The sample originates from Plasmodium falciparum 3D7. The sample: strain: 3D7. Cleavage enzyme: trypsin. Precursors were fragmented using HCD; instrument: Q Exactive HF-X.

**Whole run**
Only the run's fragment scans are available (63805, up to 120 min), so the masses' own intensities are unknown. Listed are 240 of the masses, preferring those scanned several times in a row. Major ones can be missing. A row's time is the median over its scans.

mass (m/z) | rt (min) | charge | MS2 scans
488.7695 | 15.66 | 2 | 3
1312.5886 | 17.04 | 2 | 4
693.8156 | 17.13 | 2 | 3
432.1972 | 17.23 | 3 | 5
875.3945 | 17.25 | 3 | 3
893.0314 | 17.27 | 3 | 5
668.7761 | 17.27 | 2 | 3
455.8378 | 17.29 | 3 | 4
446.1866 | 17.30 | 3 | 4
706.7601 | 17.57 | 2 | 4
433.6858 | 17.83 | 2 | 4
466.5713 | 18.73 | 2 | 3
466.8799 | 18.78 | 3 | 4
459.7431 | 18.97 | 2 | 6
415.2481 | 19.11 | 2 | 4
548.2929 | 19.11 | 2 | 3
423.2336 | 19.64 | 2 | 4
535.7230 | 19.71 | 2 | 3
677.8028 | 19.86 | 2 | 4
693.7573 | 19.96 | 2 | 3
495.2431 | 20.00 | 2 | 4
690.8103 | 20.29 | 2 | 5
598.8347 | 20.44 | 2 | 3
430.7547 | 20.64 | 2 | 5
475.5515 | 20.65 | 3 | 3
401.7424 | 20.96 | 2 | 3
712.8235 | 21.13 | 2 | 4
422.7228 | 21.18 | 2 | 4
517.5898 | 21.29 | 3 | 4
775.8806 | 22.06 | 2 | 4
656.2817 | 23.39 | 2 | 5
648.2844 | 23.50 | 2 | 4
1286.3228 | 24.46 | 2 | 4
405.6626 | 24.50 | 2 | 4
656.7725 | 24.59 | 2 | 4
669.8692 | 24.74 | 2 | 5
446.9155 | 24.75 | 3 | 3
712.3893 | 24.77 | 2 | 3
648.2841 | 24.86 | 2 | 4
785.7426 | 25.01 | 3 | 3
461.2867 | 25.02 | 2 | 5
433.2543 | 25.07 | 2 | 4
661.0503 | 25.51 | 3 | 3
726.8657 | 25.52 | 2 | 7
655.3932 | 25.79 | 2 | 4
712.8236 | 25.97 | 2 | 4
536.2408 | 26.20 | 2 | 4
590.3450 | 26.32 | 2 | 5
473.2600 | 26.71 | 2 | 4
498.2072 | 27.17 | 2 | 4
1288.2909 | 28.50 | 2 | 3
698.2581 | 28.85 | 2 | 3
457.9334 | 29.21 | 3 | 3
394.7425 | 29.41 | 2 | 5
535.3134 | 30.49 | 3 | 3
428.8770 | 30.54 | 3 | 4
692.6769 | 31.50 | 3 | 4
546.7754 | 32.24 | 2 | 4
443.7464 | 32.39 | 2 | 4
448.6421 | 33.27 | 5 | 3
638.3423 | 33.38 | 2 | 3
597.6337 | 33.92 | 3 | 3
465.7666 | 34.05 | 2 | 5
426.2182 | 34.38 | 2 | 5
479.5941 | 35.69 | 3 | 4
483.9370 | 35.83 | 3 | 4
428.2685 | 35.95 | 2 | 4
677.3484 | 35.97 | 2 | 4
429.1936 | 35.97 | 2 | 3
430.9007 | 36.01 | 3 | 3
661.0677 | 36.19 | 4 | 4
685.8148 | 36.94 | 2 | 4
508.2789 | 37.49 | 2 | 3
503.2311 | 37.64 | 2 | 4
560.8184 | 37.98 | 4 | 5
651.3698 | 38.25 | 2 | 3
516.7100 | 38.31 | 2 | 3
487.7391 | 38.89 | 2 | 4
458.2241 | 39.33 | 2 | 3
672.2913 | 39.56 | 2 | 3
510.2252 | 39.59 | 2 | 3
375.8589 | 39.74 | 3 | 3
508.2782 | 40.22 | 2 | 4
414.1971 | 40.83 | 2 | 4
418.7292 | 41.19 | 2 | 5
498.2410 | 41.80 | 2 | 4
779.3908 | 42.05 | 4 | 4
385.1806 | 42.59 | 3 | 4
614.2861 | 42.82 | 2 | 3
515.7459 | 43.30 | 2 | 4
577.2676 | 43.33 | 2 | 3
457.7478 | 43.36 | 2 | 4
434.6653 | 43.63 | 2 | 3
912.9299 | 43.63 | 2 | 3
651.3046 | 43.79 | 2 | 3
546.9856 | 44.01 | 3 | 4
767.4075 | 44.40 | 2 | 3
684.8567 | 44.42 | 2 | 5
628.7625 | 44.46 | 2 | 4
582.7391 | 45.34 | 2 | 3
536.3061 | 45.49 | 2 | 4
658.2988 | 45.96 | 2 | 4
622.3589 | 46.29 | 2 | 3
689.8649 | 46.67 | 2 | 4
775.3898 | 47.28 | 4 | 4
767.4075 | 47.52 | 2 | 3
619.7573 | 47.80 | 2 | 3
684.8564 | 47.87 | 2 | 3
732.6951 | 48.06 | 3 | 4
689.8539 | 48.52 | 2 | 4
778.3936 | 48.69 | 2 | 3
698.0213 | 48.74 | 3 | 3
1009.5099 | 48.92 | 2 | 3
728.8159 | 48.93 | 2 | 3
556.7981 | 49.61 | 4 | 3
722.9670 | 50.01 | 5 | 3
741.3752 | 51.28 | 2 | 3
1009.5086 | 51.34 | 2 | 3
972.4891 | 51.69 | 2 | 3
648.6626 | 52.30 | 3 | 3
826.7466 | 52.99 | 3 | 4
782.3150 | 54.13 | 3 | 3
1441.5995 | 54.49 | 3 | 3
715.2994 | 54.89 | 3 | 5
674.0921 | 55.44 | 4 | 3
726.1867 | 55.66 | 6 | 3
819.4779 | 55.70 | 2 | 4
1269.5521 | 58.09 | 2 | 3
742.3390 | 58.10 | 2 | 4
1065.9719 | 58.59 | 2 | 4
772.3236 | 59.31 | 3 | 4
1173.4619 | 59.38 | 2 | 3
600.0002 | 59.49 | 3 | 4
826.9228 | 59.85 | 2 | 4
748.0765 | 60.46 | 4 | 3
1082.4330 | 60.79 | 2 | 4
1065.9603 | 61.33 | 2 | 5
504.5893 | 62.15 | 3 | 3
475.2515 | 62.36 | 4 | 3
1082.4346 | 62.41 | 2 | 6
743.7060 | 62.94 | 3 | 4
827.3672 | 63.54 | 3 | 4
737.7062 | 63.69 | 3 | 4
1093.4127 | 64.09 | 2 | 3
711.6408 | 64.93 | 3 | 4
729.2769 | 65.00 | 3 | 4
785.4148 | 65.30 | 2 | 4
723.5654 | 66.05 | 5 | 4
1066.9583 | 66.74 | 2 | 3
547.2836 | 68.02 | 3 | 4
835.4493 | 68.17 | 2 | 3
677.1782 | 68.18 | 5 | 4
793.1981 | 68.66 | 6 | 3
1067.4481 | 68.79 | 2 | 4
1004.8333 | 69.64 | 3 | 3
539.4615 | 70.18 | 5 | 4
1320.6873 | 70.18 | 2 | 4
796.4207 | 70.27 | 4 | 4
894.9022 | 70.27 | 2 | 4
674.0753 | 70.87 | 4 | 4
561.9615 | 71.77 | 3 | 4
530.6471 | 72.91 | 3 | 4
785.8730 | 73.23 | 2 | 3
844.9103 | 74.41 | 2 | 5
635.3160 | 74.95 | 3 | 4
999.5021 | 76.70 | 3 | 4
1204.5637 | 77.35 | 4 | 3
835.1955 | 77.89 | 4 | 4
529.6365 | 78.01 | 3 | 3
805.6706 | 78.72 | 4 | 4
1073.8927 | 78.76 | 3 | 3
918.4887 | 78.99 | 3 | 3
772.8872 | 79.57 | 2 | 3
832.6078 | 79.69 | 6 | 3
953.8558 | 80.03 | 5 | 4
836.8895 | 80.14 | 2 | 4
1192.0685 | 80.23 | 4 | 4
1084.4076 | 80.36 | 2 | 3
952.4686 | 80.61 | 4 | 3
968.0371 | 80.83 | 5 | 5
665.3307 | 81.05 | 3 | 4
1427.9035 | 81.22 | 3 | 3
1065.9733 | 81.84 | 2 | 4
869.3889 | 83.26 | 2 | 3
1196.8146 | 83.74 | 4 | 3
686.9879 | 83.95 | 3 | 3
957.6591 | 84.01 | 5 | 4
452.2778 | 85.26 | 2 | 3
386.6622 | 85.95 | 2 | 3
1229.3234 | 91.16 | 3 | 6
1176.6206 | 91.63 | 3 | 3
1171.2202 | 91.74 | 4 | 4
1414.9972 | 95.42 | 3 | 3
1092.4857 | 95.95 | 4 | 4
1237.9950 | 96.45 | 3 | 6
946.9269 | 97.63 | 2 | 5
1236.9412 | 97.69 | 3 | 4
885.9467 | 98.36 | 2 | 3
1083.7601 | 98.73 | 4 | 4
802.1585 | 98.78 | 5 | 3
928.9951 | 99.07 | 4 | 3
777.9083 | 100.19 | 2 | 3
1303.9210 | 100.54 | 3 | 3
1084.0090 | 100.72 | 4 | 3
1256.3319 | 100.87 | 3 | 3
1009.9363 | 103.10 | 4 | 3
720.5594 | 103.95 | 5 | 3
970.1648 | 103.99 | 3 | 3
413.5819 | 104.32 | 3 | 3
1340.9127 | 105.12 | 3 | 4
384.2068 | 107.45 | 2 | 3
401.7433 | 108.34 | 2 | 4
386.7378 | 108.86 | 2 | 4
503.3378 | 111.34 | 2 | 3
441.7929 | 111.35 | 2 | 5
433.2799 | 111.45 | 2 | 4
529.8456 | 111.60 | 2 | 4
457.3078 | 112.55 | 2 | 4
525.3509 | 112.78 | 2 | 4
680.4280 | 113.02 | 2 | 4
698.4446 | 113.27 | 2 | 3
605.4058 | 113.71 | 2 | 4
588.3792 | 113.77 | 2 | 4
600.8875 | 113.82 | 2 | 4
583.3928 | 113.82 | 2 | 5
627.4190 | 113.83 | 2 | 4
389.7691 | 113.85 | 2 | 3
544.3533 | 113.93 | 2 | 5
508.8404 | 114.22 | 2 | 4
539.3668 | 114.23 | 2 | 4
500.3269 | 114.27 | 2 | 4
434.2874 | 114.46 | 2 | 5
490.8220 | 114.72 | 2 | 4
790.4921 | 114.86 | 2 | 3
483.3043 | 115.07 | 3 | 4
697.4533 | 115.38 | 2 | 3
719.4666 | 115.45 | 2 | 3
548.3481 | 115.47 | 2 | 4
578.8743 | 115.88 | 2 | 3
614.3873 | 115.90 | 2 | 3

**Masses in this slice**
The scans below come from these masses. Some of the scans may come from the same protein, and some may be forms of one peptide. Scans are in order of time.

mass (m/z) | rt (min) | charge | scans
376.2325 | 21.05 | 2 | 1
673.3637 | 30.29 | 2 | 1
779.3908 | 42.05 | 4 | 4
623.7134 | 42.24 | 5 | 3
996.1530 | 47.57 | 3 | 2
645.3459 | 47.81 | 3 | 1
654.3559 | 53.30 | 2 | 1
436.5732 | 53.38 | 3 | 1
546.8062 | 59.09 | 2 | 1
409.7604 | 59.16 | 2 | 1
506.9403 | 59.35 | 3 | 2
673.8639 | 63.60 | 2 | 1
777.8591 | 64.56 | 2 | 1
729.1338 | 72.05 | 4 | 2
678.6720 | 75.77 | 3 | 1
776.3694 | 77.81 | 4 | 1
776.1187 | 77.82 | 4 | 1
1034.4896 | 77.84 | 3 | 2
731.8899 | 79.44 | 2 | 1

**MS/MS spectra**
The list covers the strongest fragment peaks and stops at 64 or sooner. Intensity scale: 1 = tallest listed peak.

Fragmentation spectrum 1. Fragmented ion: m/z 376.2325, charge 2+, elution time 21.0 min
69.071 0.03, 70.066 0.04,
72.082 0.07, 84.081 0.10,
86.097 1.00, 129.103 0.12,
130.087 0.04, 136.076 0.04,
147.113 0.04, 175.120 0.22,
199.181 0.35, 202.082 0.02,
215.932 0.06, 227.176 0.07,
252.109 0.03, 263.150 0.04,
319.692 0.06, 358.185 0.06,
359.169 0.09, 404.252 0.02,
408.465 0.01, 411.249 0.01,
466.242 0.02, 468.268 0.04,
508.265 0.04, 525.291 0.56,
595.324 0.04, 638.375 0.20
Explained peaks: 175.120 y1 +R; 411.249 y3 +HV; 468.268 y4 +G; 525.291 y5 +G; 263.150 y5++; 638.375 y6 +L; 319.692 y6++; 227.176 b2 +IL; 508.265 y5-NH3; 199.181 a2; 252.109 internal GGH; 72.082 immonium V; 86.097 immonium L/I
Rank 1: ILGGHVR [secure, 99%]
Source protein: Long-chain-fatty-acid--CoA ligase (PF3D7_0525100, Q8I3L4)

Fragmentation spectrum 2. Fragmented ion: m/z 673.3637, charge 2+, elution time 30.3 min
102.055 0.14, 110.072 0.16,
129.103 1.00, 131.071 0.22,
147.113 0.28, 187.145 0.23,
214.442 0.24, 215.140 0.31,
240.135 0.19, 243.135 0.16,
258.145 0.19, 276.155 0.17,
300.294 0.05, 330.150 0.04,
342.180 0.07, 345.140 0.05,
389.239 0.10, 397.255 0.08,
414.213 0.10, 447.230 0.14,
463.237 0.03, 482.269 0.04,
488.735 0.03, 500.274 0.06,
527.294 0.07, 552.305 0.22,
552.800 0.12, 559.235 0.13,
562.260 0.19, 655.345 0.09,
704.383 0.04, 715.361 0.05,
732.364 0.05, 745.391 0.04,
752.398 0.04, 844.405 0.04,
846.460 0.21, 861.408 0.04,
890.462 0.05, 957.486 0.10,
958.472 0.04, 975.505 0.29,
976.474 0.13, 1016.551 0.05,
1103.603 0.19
Explained peaks: 147.113 y1 +K; 276.155 y2 +E; 389.239 y3 +L; 846.460 y7; 975.505 y8 +E; 1103.603 y9 +K; 552.305 y9++; 243.135 b2 +LE; 500.274 b4 +KE; 715.361 b6 +TN; 844.405 b7 +E; 957.486 b8 +L; 129.103 y1-H2O; 258.145 y2-H2O; 958.472 y8-NH3; 482.269 b4-H2O; 215.140 a2; 345.140 internal ETN; 102.055 immonium E
Rank 1: LEKETNELLEK [secure, 99%]
Source protein: Long-chain-fatty-acid--CoA ligase (PF3D7_0525100, Q8I3L4)

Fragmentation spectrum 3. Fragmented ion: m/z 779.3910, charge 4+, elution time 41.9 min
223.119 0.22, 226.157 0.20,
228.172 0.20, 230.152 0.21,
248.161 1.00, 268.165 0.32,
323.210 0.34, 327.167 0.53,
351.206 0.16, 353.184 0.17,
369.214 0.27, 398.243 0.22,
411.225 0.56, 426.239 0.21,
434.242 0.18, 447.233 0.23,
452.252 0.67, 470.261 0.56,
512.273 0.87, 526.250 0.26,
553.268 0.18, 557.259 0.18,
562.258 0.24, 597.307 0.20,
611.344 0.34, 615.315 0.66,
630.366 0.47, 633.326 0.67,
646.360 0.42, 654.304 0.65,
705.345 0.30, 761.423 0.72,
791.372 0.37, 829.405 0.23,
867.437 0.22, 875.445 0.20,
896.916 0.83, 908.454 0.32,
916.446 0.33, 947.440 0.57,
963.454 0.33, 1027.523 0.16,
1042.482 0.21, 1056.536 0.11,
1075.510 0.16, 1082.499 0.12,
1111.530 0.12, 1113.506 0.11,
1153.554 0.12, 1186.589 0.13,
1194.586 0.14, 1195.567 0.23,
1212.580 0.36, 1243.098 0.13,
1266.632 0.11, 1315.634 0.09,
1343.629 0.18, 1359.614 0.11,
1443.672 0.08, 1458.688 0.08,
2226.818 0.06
Explained peaks: 248.161 y2 +TK; 526.250 y4 +YD; 654.304 y5 +Q; 791.372 y6 +H; 1042.482 y8 +NH; 1212.580 y10 +GI; 1359.614 y11 +M(ox); 1458.688 y12 +V; 916.446 y15++ +PIY; 1194.586 y20++; 1243.098 y21++ +P; 228.172 b2 +KV; 630.366 b6; 230.152 y2-H2O; 1195.567 y10-NH3; 1266.632 b12-NH3; 633.326 b12-H2O++; 323.210 internal PPK; 353.184 internal SAPP; 557.259 internal PKDDT
Rank 1: KVIMSAPPKDDTPIYVM(ox)GINHHQYDTK [probable, 85%]
Source protein: Glyceraldehyde-3-phosphate dehydrogenase (PF3D7_1462800, Q8IKK7)

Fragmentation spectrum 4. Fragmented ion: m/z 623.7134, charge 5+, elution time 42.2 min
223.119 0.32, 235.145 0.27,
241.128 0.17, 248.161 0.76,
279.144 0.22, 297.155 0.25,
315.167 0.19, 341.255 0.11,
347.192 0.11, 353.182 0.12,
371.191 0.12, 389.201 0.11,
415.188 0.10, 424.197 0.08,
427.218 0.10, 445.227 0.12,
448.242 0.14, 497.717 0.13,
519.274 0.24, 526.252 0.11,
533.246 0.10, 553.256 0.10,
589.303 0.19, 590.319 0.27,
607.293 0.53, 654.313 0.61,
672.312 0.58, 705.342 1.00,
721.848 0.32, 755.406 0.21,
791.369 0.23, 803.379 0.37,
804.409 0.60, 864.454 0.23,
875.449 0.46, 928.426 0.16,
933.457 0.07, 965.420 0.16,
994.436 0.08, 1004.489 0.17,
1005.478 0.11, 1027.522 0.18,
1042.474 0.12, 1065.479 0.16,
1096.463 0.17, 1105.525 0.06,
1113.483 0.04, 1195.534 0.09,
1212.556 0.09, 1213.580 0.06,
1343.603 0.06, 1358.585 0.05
Same neutral mass as scan 3, at another charge and at about the same time. A modification may sit on another residue here, which would move the fragments between the two sites. Recurring here: scan 3's y2, y4, y5, y6 and y8.
Explained peaks: 248.161 y2 +TK; 526.252 y4 +YD; 654.313 y5 +Q; 791.369 y6 +H; 928.426 y7 +H; 1042.474 y8 +N; 672.312 y11++ +MGI; 721.848 y12++ +V; 803.379 y13++ +Y; 341.255 b3 +KVI; 755.406 b14++; 1065.479 y18-NH3++; 315.167 b6-NH3++; 353.182 internal SAPP; 427.218 internal DTPI
Rank 1: KVIM(ox)SAPPKDDTPIYVMGINHHQYDTK [probable, 90%]
Source protein: Glyceraldehyde-3-phosphate dehydrogenase (PF3D7_1462800, Q8IKK7)

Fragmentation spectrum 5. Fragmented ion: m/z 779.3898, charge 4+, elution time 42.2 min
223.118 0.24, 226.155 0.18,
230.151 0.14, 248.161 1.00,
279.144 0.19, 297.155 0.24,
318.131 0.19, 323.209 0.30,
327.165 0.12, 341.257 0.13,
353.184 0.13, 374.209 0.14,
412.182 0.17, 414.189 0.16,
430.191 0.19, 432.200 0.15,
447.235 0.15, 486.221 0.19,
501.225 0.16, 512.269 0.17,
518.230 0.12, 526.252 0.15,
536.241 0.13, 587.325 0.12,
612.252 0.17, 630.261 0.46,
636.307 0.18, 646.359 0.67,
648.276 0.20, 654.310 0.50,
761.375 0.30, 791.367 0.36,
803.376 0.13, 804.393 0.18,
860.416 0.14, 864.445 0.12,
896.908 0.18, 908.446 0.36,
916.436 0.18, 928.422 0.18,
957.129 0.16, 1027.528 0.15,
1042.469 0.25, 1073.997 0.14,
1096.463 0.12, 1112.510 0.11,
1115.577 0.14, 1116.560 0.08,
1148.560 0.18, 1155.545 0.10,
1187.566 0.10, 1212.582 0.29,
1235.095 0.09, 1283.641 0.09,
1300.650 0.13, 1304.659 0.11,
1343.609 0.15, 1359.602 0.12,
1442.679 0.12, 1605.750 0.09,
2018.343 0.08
The same neutral mass as scan 4, in a different charge state and at about the same time. The peaks in common include scan 4's b3, y2, y4, y5, y6, y7, y8 and y13++.
Explained peaks: 248.161 y2 +TK; 526.252 y4 +YD; 654.310 y5 +Q; 791.367 y6 +H; 928.422 y7 +H; 1042.469 y8 +N; 1155.545 y9 +I; 1212.582 y10 +G; 1343.609 y11 +M; 1442.679 y12 +V; 1605.750 y13 +Y; 803.376 y13++; 908.446 y15++ +PI; 1073.997 y18++ +DDT; 1235.095 y21++ +PPK; 341.257 b3 +KVI; 646.359 b6 +M(ox)SA; 230.151 y2-H2O; 226.155 internal PK; 323.209 internal PPK; 353.184 internal SAPP; 374.209 internal PIY
Rank 1: KVIM(ox)SAPPKDDTPIYVMGINHHQYDTK [secure, 99%]
Source protein: Glyceraldehyde-3-phosphate dehydrogenase (PF3D7_1462800, Q8IKK7)

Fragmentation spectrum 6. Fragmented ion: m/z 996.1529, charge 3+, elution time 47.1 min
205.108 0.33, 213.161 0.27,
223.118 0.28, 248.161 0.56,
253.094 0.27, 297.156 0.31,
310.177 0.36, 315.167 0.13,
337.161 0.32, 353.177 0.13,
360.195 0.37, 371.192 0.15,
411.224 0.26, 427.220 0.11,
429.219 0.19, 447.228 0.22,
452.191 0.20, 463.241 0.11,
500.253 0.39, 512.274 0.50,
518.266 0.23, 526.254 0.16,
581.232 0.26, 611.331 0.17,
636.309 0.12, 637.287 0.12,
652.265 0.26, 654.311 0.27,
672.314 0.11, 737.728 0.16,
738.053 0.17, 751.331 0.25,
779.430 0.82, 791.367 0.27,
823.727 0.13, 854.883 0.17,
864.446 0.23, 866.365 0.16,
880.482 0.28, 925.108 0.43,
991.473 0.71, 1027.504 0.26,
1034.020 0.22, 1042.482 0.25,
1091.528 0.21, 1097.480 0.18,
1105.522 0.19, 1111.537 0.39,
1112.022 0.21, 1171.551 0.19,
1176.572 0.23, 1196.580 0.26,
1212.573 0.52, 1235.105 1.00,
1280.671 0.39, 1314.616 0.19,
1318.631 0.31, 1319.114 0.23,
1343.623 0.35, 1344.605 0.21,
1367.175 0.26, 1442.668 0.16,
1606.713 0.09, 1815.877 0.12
Against scan 5, this peptide measures about 128.09 Da lighter. Recurring here: that scan's y4, y5, y6, y8, y10, y11, y12 and y21++. Shifted by that mass: that scan's b3 to 213.161 (b2 here), b6 to 518.266 (b5 here).
Explained peaks: 248.161 y2 +TK; 526.254 y4 +YD; 654.311 y5 +Q; 791.367 y6 +H; 1042.482 y8 +NH; 1212.573 y10 +GI; 1343.623 y11 +M; 672.314 y11++; 1442.668 y12 +V; 1815.877 y15 +PIY; 1235.105 y21++; 213.161 b2 +VI; 360.195 b3 +M(ox); 447.228 b4 +S; 518.266 b5 +A; 1171.551 b11; 636.309 y5-H2O; 637.287 y5-NH3; 429.219 b4-H2O; 500.253 b5-H2O; 427.220 internal DTPI
Rank 1: VIM(ox)SAPPKDDTPIYVMGINHHQYDTK [secure, 99%]
Source protein: Glyceraldehyde-3-phosphate dehydrogenase (PF3D7_1462800, Q8IKK7)

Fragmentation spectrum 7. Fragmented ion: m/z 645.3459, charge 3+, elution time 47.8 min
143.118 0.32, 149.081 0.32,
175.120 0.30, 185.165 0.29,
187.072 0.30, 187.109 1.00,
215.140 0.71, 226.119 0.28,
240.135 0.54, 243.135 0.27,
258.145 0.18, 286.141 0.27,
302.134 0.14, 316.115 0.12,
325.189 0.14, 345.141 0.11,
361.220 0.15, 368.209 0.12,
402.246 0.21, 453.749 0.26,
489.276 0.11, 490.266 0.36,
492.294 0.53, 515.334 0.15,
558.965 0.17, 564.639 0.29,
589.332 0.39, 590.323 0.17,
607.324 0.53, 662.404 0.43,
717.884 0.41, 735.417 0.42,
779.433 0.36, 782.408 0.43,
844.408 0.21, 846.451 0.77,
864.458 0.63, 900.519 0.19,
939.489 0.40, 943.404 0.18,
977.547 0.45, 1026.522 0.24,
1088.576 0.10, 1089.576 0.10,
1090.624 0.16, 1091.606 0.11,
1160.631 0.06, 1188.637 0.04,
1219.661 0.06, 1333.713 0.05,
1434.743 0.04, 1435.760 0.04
Against scan 2, the neutral mass is about 588.30 Da heavier. Recurring here: that scan's b2 and b7. Moved by the same mass, divided by the ion's charge: that scan's y1 to 735.417 (y6 here), y2 to 864.458 (y7 here), y3 to 977.547 (y8 here), y7 to 1434.743 (y12 here), y9++ to 846.451 (y14++ here).
Explained peaks: 175.120 y1 +R; 492.294 y4 +GFI; 607.324 y5 +D; 735.417 y6 +K; 368.209 y6++; 864.458 y7 +E; 977.547 y8 +L; 489.276 y8++; 1090.624 y9 +L; 1219.661 y10 +E; 1333.713 y11 +N; 1434.743 y12 +T; 717.884 y12++; 782.408 y13++ +E; 846.451 y14++ +K; 564.639 y14+++; 243.135 b2 +LE; 844.408 b7; 939.489 b8-H2O; 215.140 a2; 240.135 internal EK-H2O; 258.145 internal EK; 345.141 internal ETN
Rank 1: LEKETNELLEKDGFIR [secure, 99%]
Source protein: Long-chain-fatty-acid--CoA ligase (PF3D7_0525100, Q8I3L4)

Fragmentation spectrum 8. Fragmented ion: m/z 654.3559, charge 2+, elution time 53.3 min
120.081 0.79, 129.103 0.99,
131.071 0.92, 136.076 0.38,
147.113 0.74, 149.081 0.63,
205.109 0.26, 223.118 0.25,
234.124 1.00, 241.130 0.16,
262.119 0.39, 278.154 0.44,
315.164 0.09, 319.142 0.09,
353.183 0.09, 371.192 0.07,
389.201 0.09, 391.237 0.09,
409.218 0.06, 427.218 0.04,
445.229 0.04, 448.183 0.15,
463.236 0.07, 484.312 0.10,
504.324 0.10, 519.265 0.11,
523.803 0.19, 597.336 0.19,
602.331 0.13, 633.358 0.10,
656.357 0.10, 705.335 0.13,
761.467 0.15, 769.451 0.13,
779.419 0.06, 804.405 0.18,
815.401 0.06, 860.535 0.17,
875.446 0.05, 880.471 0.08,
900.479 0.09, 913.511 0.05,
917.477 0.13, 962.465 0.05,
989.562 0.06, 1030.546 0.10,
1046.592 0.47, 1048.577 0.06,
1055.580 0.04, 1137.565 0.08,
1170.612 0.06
Explained peaks: 147.113 y1 +K; 278.154 y2 +M; 391.237 y3 +I; 504.324 y4 +L; 633.358 y5 +E; 761.467 y6 +K; 860.535 y7 +V; 989.562 y8 +E; 1046.592 y9 +G; 523.803 y9++; 597.336 y10++ +F; 262.119 b2 +NF; 319.142 b3 +G; 448.183 b4 +E; 917.477 b8; 1030.546 b9 +I; 129.103 y1-H2O; 234.124 a2; 484.312 internal KELI; 120.081 immonium F
Rank 1: NFGEVKELIMK [secure, 99%]
Source protein: Long-chain-fatty-acid--CoA ligase (PF3D7_0525100, Q8I3L4)

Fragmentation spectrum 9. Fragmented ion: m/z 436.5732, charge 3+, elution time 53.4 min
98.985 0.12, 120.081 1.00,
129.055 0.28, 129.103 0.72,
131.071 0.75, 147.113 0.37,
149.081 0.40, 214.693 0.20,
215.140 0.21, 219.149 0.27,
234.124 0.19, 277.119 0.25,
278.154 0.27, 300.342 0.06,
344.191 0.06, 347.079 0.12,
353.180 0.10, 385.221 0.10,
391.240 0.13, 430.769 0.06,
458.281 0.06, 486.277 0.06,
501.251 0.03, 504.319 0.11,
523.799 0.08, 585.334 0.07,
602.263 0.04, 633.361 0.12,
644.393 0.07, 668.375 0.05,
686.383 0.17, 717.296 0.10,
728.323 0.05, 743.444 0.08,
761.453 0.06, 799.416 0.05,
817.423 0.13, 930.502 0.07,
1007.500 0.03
The same neutral mass as scan 8, at another charge and at about the same time. The peaks in common include that scan's y1, y2, y3, y4, y5, y6 and y9++.
Explained peaks: 147.113 y1 +K; 278.154 y2 +M; 391.240 y3 +I; 504.319 y4 +L; 633.361 y5 +E; 761.453 y6 +K; 430.769 y7++ +V; 523.799 y9++ +GE; 129.103 y1-H2O; 743.444 y6-H2O; 486.277 y8-H2O++; 234.124 a2; 120.081 immonium F
Rank 1: NFGEVKELIMK [secure, 99%]
Source protein: Long-chain-fatty-acid--CoA ligase (PF3D7_0525100, Q8I3L4)

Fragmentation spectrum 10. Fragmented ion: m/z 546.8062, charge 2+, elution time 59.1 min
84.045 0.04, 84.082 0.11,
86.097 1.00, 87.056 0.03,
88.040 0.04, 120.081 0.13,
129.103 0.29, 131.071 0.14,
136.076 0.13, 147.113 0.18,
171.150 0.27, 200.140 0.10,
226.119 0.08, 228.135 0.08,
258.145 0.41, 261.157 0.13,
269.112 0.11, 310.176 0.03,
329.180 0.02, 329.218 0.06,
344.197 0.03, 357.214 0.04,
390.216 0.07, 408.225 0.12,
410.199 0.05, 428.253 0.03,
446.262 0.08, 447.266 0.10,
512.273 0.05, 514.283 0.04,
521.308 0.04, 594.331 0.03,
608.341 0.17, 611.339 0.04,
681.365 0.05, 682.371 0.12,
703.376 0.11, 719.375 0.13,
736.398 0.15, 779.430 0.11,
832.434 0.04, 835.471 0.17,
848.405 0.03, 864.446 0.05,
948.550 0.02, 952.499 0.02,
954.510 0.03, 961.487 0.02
Explained peaks: 147.113 y1 +K; 261.157 y2 +N; 408.225 y3 +F; 521.308 y4 +L; 608.341 y5 +S; 736.398 y6 +Q; 835.471 y7 +V; 948.550 y8 +L; 258.145 b3 +SGL; 357.214 b4 +V; 129.103 y1-H2O; 390.216 y3-H2O; 719.375 y6-NH3; 329.218 a4; 200.140 internal VQ-CO; 228.135 internal VQ; 428.253 internal LVQS; 84.045 immonium Q-NH3; 84.082 immonium K-NH3; 86.097 immonium L/I; 87.056 immonium N; 120.081 immonium F
Rank 1: SGLVQSLFNK [secure, 99%]
Source protein: Long-chain-fatty-acid--CoA ligase (PF3D7_0525100, Q8I3L4)

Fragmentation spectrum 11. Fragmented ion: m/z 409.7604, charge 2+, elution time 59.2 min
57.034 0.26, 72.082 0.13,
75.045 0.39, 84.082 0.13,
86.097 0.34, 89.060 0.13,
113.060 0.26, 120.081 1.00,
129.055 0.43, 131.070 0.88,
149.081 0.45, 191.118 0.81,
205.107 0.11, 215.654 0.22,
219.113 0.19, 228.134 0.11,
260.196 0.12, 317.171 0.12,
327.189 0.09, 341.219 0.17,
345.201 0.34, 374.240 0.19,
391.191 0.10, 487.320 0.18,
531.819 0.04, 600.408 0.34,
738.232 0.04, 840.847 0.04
Explained peaks: 260.196 y2 +LK; 374.240 y3 +N; 487.320 y4 +I; 600.408 y5 +L; 219.113 b2 +AF; 191.118 a2; 228.134 internal IN; 341.219 internal LIN; 84.082 immonium K-NH3; 86.097 immonium L/I; 120.081 immonium F
Rank 1: AFLINLK [probable, 95%]
Source protein: DNA polymerase delta small subunit, putative (PF3D7_0308000, O77321)

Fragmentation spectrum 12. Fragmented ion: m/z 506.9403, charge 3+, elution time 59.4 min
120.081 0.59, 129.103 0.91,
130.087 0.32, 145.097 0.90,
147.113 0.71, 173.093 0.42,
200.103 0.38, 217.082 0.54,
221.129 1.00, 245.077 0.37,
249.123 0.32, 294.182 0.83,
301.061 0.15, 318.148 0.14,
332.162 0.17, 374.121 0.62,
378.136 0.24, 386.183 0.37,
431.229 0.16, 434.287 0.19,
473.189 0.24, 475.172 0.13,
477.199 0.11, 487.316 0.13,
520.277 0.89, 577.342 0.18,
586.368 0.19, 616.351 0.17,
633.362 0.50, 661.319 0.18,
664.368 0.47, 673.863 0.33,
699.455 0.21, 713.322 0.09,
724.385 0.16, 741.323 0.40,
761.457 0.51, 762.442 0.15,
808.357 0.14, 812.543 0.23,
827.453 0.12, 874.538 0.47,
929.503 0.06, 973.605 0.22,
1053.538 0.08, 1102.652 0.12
Explained peaks: 147.113 y1 +K; 294.182 y2 +F; 520.277 y4 +PE; 633.362 y5 +L; 761.457 y6 +K; 874.538 y7 +I; 973.605 y8 +V; 1102.652 y9 +E; 616.351 y10++ +E; 673.863 y11++ +D; 724.385 y12++ +T; 173.093 b2 +AT; 129.103 y1-H2O; 130.087 y1-NH3; 145.097 a2; 217.082 internal TD; 245.077 internal DE; 374.121 internal DEE; 473.189 internal DEEV; 475.172 internal TDEE; 120.081 immonium F
Rank 1: ATDEEVIKLPEFK [secure, 99%]
Source protein: Long-chain-fatty-acid--CoA ligase (PF3D7_0525100, Q8I3L4)

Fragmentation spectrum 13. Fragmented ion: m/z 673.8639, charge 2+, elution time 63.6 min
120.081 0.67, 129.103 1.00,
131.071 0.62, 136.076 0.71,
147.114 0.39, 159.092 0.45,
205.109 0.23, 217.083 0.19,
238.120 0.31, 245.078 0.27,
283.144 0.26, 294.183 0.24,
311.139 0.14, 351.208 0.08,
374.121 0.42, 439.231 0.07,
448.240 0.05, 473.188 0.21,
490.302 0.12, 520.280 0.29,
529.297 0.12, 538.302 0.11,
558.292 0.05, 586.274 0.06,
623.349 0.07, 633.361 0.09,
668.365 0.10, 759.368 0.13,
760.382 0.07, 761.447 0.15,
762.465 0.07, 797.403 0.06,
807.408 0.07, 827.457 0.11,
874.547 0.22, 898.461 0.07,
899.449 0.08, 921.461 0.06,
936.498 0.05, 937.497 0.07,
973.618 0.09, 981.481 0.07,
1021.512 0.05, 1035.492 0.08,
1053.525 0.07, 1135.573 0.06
Relative to scan 12, the neutral mass is about 172.09 Da lighter. Shared peaks include that scan's y1, y2, y4, y5, y7 and y8.
Explained peaks: 147.114 y1 +K; 294.183 y2 +F; 520.280 y4 +PE; 633.361 y5 +L; 874.547 y7 +IK; 973.618 y8 +V; 245.078 b2 +DE; 374.121 b3 +E; 473.188 b4 +V; 586.274 b5 +I; 827.457 b7 +KL; 129.103 y1-H2O; 217.083 a2; 120.081 immonium F
Rank 1: DEEVIKLPEFK [secure, 99%]
Source protein: Long-chain-fatty-acid--CoA ligase (PF3D7_0525100, Q8I3L4)

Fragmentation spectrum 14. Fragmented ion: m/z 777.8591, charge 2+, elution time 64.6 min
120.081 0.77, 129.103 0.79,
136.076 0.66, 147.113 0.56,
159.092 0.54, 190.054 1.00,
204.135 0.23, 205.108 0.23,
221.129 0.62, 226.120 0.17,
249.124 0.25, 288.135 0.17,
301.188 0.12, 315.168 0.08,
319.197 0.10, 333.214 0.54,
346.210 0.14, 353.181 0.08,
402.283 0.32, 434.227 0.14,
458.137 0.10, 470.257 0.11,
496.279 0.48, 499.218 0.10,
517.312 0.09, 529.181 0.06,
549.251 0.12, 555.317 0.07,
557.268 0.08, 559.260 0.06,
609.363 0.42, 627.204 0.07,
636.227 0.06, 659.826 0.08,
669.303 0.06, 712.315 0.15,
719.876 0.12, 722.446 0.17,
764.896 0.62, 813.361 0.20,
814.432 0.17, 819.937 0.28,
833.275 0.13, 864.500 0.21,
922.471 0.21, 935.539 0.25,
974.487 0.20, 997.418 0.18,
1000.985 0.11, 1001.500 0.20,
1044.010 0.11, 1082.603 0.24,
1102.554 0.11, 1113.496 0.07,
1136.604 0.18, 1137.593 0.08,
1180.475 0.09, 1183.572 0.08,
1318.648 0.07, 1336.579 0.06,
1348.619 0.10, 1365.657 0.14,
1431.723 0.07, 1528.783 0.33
Explained peaks: 147.113 y1 +K; 333.214 y3 +SV; 496.279 y4 +Y; 609.363 y5 +L; 722.446 y6 +I; 1136.604 y10; 1365.657 y12 +DN; 190.054 b1 +(ac)-M(ox); 833.275 b7; 129.103 y1-H2O; 458.137 b4-H2O; 136.076 immonium Y
Rank 1: (ac)-M(ox)DNGNNEILYSVK [secure, 99%]
Source protein: Long-chain-fatty-acid--CoA ligase (PF3D7_0525100, Q8I3L4)

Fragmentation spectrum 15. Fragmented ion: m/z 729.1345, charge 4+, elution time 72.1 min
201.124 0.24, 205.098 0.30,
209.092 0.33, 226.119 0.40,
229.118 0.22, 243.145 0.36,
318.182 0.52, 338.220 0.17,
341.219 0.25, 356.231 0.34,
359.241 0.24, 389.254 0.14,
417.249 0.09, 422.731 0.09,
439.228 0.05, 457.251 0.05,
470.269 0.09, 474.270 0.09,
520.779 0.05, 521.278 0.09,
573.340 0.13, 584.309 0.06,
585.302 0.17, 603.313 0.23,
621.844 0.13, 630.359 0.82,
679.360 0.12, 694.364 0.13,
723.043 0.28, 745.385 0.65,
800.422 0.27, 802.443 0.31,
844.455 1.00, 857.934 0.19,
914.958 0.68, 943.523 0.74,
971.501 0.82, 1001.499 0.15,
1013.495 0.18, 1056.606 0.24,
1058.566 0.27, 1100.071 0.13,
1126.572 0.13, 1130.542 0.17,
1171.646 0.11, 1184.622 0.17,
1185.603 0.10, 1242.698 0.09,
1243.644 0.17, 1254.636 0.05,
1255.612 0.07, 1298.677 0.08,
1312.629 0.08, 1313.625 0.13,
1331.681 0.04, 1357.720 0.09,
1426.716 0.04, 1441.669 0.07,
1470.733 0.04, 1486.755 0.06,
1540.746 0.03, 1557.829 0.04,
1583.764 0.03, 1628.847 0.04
Explained peaks: 389.254 y4; 573.340 y6 +PS; 630.359 y7 +G; 745.385 y8 +D; 844.455 y9 +V; 422.731 y9++; 943.523 y10 +V; 1056.606 y11 +L; 457.251 y14+++ +ANQ; 1557.829 y16 +ST; 1184.622 y24++; 1298.677 y26++ +VE; 205.098 b2 +FG; 318.182 b3 +I; 417.249 b4 +V; 603.313 b6 +EG; 585.302 b6-H2O; 1254.636 b25-NH3++; 201.124 internal TV; 229.118 internal VE; 341.219 internal QLV; 439.228 internal TTVH
Rank 1: FGIVEGLMTTVHASTANQLVVDGPSKGGK [secure, 99%]
Source protein: Glyceraldehyde-3-phosphate dehydrogenase (PF3D7_1462800, Q8IKK7)
Further peaks fit a co-eluting peptide: NKLNDLEDALQQAKEDLAR (3+, m/z 728.71): 243.145 b2; 356.231 b3; 359.241 y3; 474.270 y4; 802.443 y7; 1013.495 b9; 1058.566 y9; 1126.572 b10; 1171.646 y10; 1486.755 y13

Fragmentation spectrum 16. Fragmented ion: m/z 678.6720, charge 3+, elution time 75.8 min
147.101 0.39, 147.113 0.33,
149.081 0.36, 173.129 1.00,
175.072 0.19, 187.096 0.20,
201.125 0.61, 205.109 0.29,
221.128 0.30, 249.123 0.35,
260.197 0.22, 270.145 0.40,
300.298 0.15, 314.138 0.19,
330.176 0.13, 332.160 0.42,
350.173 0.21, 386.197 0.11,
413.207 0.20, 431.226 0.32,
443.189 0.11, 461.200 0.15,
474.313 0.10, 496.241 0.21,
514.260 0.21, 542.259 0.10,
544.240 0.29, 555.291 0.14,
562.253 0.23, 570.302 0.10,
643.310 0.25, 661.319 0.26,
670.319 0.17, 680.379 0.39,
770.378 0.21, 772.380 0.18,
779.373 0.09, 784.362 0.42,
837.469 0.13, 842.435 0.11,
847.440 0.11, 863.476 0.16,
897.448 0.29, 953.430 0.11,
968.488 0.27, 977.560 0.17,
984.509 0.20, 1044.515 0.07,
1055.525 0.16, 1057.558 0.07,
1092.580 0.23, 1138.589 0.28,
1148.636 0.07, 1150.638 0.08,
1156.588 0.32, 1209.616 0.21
Explained peaks: 147.113 y1 +K; 221.128 y3++ +FF; 555.291 y4 +N; 670.319 y5 +D; 784.362 y6 +N; 897.448 y7 +L; 968.488 y8 +A; 1138.589 y10 +GL; 1209.616 y11 +A; 175.072 b2 +SS; 953.430 b9; 270.145 b3-H2O
Rank 1: SSIFDM(ox)KAGLALNDNFFK [secure, 99%]
Source protein: Glyceraldehyde-3-phosphate dehydrogenase (PF3D7_1462800, Q8IKK7)

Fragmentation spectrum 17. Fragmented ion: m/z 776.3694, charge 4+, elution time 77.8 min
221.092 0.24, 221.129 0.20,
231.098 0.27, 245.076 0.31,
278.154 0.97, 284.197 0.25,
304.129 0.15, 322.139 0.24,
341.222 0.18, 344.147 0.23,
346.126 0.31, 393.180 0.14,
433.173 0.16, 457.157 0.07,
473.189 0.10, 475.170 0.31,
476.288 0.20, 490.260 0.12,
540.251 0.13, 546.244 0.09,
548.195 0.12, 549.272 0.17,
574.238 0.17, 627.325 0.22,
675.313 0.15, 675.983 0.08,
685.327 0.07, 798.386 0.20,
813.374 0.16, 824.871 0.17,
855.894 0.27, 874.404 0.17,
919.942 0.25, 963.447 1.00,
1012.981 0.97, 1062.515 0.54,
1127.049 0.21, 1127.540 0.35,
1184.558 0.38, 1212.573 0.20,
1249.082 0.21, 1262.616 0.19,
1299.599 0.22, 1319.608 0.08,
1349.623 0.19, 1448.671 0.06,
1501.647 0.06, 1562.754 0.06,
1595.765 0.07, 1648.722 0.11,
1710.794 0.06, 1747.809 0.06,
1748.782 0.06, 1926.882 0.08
Explained peaks: 278.154 y2 +MK; 393.180 y3 +D; 540.251 y4 +F; 549.272 y9++; 1212.573 y10 +D; 1349.623 y11 +H; 675.313 y11++; 1595.765 y13 +FV; 798.386 y13++; 1710.794 y14 +D; 855.894 y14++; 919.942 y15++ +Q; 963.447 y16++ +S; 1012.981 y17++ +V; 1062.515 y18++ +V; 1127.049 y19++ +E; 1184.558 y20++ +D; 1249.082 y21++ +E; 1299.599 y22++ +T; 284.197 b3 +GIL; 341.222 b4 +G; 221.092 internal GY; 231.098 internal TE; 245.076 internal ED; 304.129 internal GYT-H2O; 322.139 internal GYT; 344.147 internal DEV; 346.126 internal TED; 473.189 internal EDEV; 475.170 internal TEDE
Rank 1: GILGYTEDEVVSQDFVHDNRSSIFDMK selected as M+1 [secure, 99%]
Source protein: Glyceraldehyde-3-phosphate dehydrogenase (PF3D7_1462800, Q8IKK7)

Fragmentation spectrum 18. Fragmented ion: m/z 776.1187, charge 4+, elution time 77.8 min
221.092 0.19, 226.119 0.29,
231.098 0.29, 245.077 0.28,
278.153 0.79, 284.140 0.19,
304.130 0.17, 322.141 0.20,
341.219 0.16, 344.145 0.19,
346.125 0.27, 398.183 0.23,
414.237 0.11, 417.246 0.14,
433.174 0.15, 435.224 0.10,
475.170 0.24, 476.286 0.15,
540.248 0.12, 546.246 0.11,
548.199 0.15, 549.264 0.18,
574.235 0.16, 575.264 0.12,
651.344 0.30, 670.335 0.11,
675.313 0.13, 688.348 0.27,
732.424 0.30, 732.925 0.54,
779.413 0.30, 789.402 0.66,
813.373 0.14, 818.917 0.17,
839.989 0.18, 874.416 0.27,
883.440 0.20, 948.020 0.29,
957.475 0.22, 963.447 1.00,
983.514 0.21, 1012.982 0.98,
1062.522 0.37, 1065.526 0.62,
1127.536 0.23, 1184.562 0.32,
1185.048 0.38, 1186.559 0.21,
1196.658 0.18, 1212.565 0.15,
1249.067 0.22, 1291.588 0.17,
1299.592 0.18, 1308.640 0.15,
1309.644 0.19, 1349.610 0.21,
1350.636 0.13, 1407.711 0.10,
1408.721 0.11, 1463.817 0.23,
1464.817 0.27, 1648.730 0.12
Explained peaks: 278.153 y2 +MK; 540.248 y4 +FD; 983.514 y8; 549.264 y9++ +N; 1212.565 y10 +D; 1349.610 y11 +H; 675.313 y11++; 963.447 y16++; 1012.982 y17++ +V; 1062.522 y18++ +V; 1184.562 y20++ +DE; 1249.067 y21++ +E; 1299.592 y22++ +T; 341.219 b4; 304.130 internal GYT-H2O; 322.141 internal GYT; 344.145 internal DEV; 346.125 internal TED; 414.237 internal VVSQ; 435.224 internal LGYT; 475.170 internal TEDE
Rank 1: GILGYTEDEVVSQDFVHDNRSSIFDMK [secure, 99%]
Source protein: Glyceraldehyde-3-phosphate dehydrogenase (PF3D7_1462800, Q8IKK7)

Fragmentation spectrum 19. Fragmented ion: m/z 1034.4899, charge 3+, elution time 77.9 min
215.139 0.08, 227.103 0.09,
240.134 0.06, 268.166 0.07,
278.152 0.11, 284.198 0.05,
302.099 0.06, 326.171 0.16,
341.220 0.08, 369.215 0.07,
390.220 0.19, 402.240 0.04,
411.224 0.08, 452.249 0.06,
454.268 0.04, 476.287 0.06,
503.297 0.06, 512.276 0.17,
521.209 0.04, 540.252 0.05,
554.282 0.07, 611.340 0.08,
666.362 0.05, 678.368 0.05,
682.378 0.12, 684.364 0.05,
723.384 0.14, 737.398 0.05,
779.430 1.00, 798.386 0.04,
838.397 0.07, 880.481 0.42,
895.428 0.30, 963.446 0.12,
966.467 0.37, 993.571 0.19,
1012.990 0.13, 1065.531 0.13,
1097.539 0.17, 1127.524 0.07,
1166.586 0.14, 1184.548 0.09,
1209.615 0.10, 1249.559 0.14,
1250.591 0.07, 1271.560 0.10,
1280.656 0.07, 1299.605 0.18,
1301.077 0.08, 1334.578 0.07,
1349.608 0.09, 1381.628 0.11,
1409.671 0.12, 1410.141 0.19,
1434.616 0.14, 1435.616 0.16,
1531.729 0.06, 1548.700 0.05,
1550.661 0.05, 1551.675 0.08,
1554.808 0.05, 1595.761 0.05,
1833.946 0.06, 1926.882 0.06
The same neutral mass as scan 18, at another charge and at about the same time. Recurring here: that scan's b4, y2, y4, y11, y16++, y17++, y20++ and y22++.
Explained peaks: 278.152 y2 +MK; 540.252 y4 +FD; 1097.539 y9; 1349.608 y11 +HD; 1595.761 y13 +FV; 798.386 y13++; 963.446 y16++ +SQD; 1012.990 y17++ +V; 1184.548 y20++ +DEV; 1299.605 y22++ +TE; 284.198 b3 +GIL; 341.220 b4 +G; 966.467 y8-NH3
Rank 1: GILGYTEDEVVSQDFVHDNRSSIFDMK [probable, 90%]
Source protein: Glyceraldehyde-3-phosphate dehydrogenase (PF3D7_1462800, Q8IKK7)

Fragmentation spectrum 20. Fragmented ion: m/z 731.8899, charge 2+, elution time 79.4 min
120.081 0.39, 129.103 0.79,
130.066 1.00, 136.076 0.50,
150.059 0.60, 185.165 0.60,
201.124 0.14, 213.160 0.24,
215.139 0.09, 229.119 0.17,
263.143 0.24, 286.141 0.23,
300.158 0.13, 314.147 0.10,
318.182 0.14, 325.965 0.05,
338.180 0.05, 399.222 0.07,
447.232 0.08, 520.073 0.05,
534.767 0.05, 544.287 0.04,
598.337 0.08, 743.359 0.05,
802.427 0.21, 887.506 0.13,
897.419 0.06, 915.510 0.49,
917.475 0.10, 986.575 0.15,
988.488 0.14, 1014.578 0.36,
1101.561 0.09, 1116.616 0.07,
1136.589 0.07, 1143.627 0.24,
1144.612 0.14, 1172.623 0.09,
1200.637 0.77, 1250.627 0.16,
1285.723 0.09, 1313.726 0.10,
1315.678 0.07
Explained peaks: 150.059 y1 +M; 263.143 y2 +L; 1136.589 y10; 1250.627 y11 +N; 213.160 b2 +VI; 598.337 b5 +NDR; 802.427 b7 +FG; 915.510 b8 +I; 1014.578 b9 +V; 1143.627 b10 +E; 1200.637 b11 +G; 1313.726 b12 +L; 185.165 a2; 201.124 internal VE-CO; 229.119 internal VE; 286.141 internal VEG; 300.158 internal EGL; 318.182 internal FGI; 120.081 immonium F
Rank 1: VINDRFGIVEGLM [secure, 99%]
Source protein: Glyceraldehyde-3-phosphate dehydrogenase (PF3D7_1462800, Q8IKK7)

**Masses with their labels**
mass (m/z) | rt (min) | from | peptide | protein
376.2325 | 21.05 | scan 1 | ILGGHVR | Long-chain-fatty-acid--CoA ligase (Q8I3L4)
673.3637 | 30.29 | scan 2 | LEKETNELLEK | Long-chain-fatty-acid--CoA ligase (Q8I3L4)
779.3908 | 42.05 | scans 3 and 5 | KVIM(ox)SAPPKDDTPIYVMGINHHQYDTK | Glyceraldehyde-3-phosphate dehydrogenase (Q8IKK7)
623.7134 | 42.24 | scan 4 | KVIM(ox)SAPPKDDTPIYVMGINHHQYDTK | Glyceraldehyde-3-phosphate dehydrogenase (Q8IKK7)
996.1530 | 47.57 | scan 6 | VIM(ox)SAPPKDDTPIYVMGINHHQYDTK | Glyceraldehyde-3-phosphate dehydrogenase (Q8IKK7)
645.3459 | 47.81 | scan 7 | LEKETNELLEKDGFIR | Long-chain-fatty-acid--CoA ligase (Q8I3L4)
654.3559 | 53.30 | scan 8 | NFGEVKELIMK | Long-chain-fatty-acid--CoA ligase (Q8I3L4)
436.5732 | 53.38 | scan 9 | NFGEVKELIMK | Long-chain-fatty-acid--CoA ligase (Q8I3L4)
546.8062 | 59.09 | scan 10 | SGLVQSLFNK | Long-chain-fatty-acid--CoA ligase (Q8I3L4)
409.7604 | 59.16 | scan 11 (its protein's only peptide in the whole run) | AFLINLK | DNA polymerase delta small subunit, putative (O77321) (rests on one peptide)
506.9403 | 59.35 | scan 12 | ATDEEVIKLPEFK | Long-chain-fatty-acid--CoA ligase (Q8I3L4)
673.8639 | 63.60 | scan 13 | DEEVIKLPEFK | Long-chain-fatty-acid--CoA ligase (Q8I3L4)
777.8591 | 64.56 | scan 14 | (ac)-M(ox)DNGNNEILYSVK | Long-chain-fatty-acid--CoA ligase (Q8I3L4)
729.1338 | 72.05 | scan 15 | FGIVEGLMTTVHASTANQLVVDGPSKGGK | Glyceraldehyde-3-phosphate dehydrogenase (Q8IKK7)
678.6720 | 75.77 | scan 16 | SSIFDM(ox)KAGLALNDNFFK | Glyceraldehyde-3-phosphate dehydrogenase (Q8IKK7)
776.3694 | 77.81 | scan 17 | GILGYTEDEVVSQDFVHDNRSSIFDMK selected as M+1 | Glyceraldehyde-3-phosphate dehydrogenase (Q8IKK7)
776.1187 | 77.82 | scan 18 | GILGYTEDEVVSQDFVHDNRSSIFDMK | Glyceraldehyde-3-phosphate dehydrogenase (Q8IKK7)
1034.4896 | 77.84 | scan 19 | GILGYTEDEVVSQDFVHDNRSSIFDMK | Glyceraldehyde-3-phosphate dehydrogenase (Q8IKK7)
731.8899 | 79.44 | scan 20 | VINDRFGIVEGLM | Glyceraldehyde-3-phosphate dehydrogenase (Q8IKK7)

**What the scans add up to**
- Scans 1, 2, 7, 8, 9, 10, 12, 13 and 14: 8 peptides of Long-chain-fatty-acid--CoA ligase (PF3D7_0525100, Q8I3L4). These scans cover residues 1-13, 82-92, 355-364, 395-401, 497-512 and 594-606 of its 673 residues.
- Scans 3, 4, 5, 6, 15, 16, 17, 18, 19 and 20: 6 peptides of Glyceraldehyde-3-phosphate dehydrogenase (PF3D7_1462800, Q8IKK7). These scans cover residues 118-144, 164-197 and 275-312 of its 337 residues.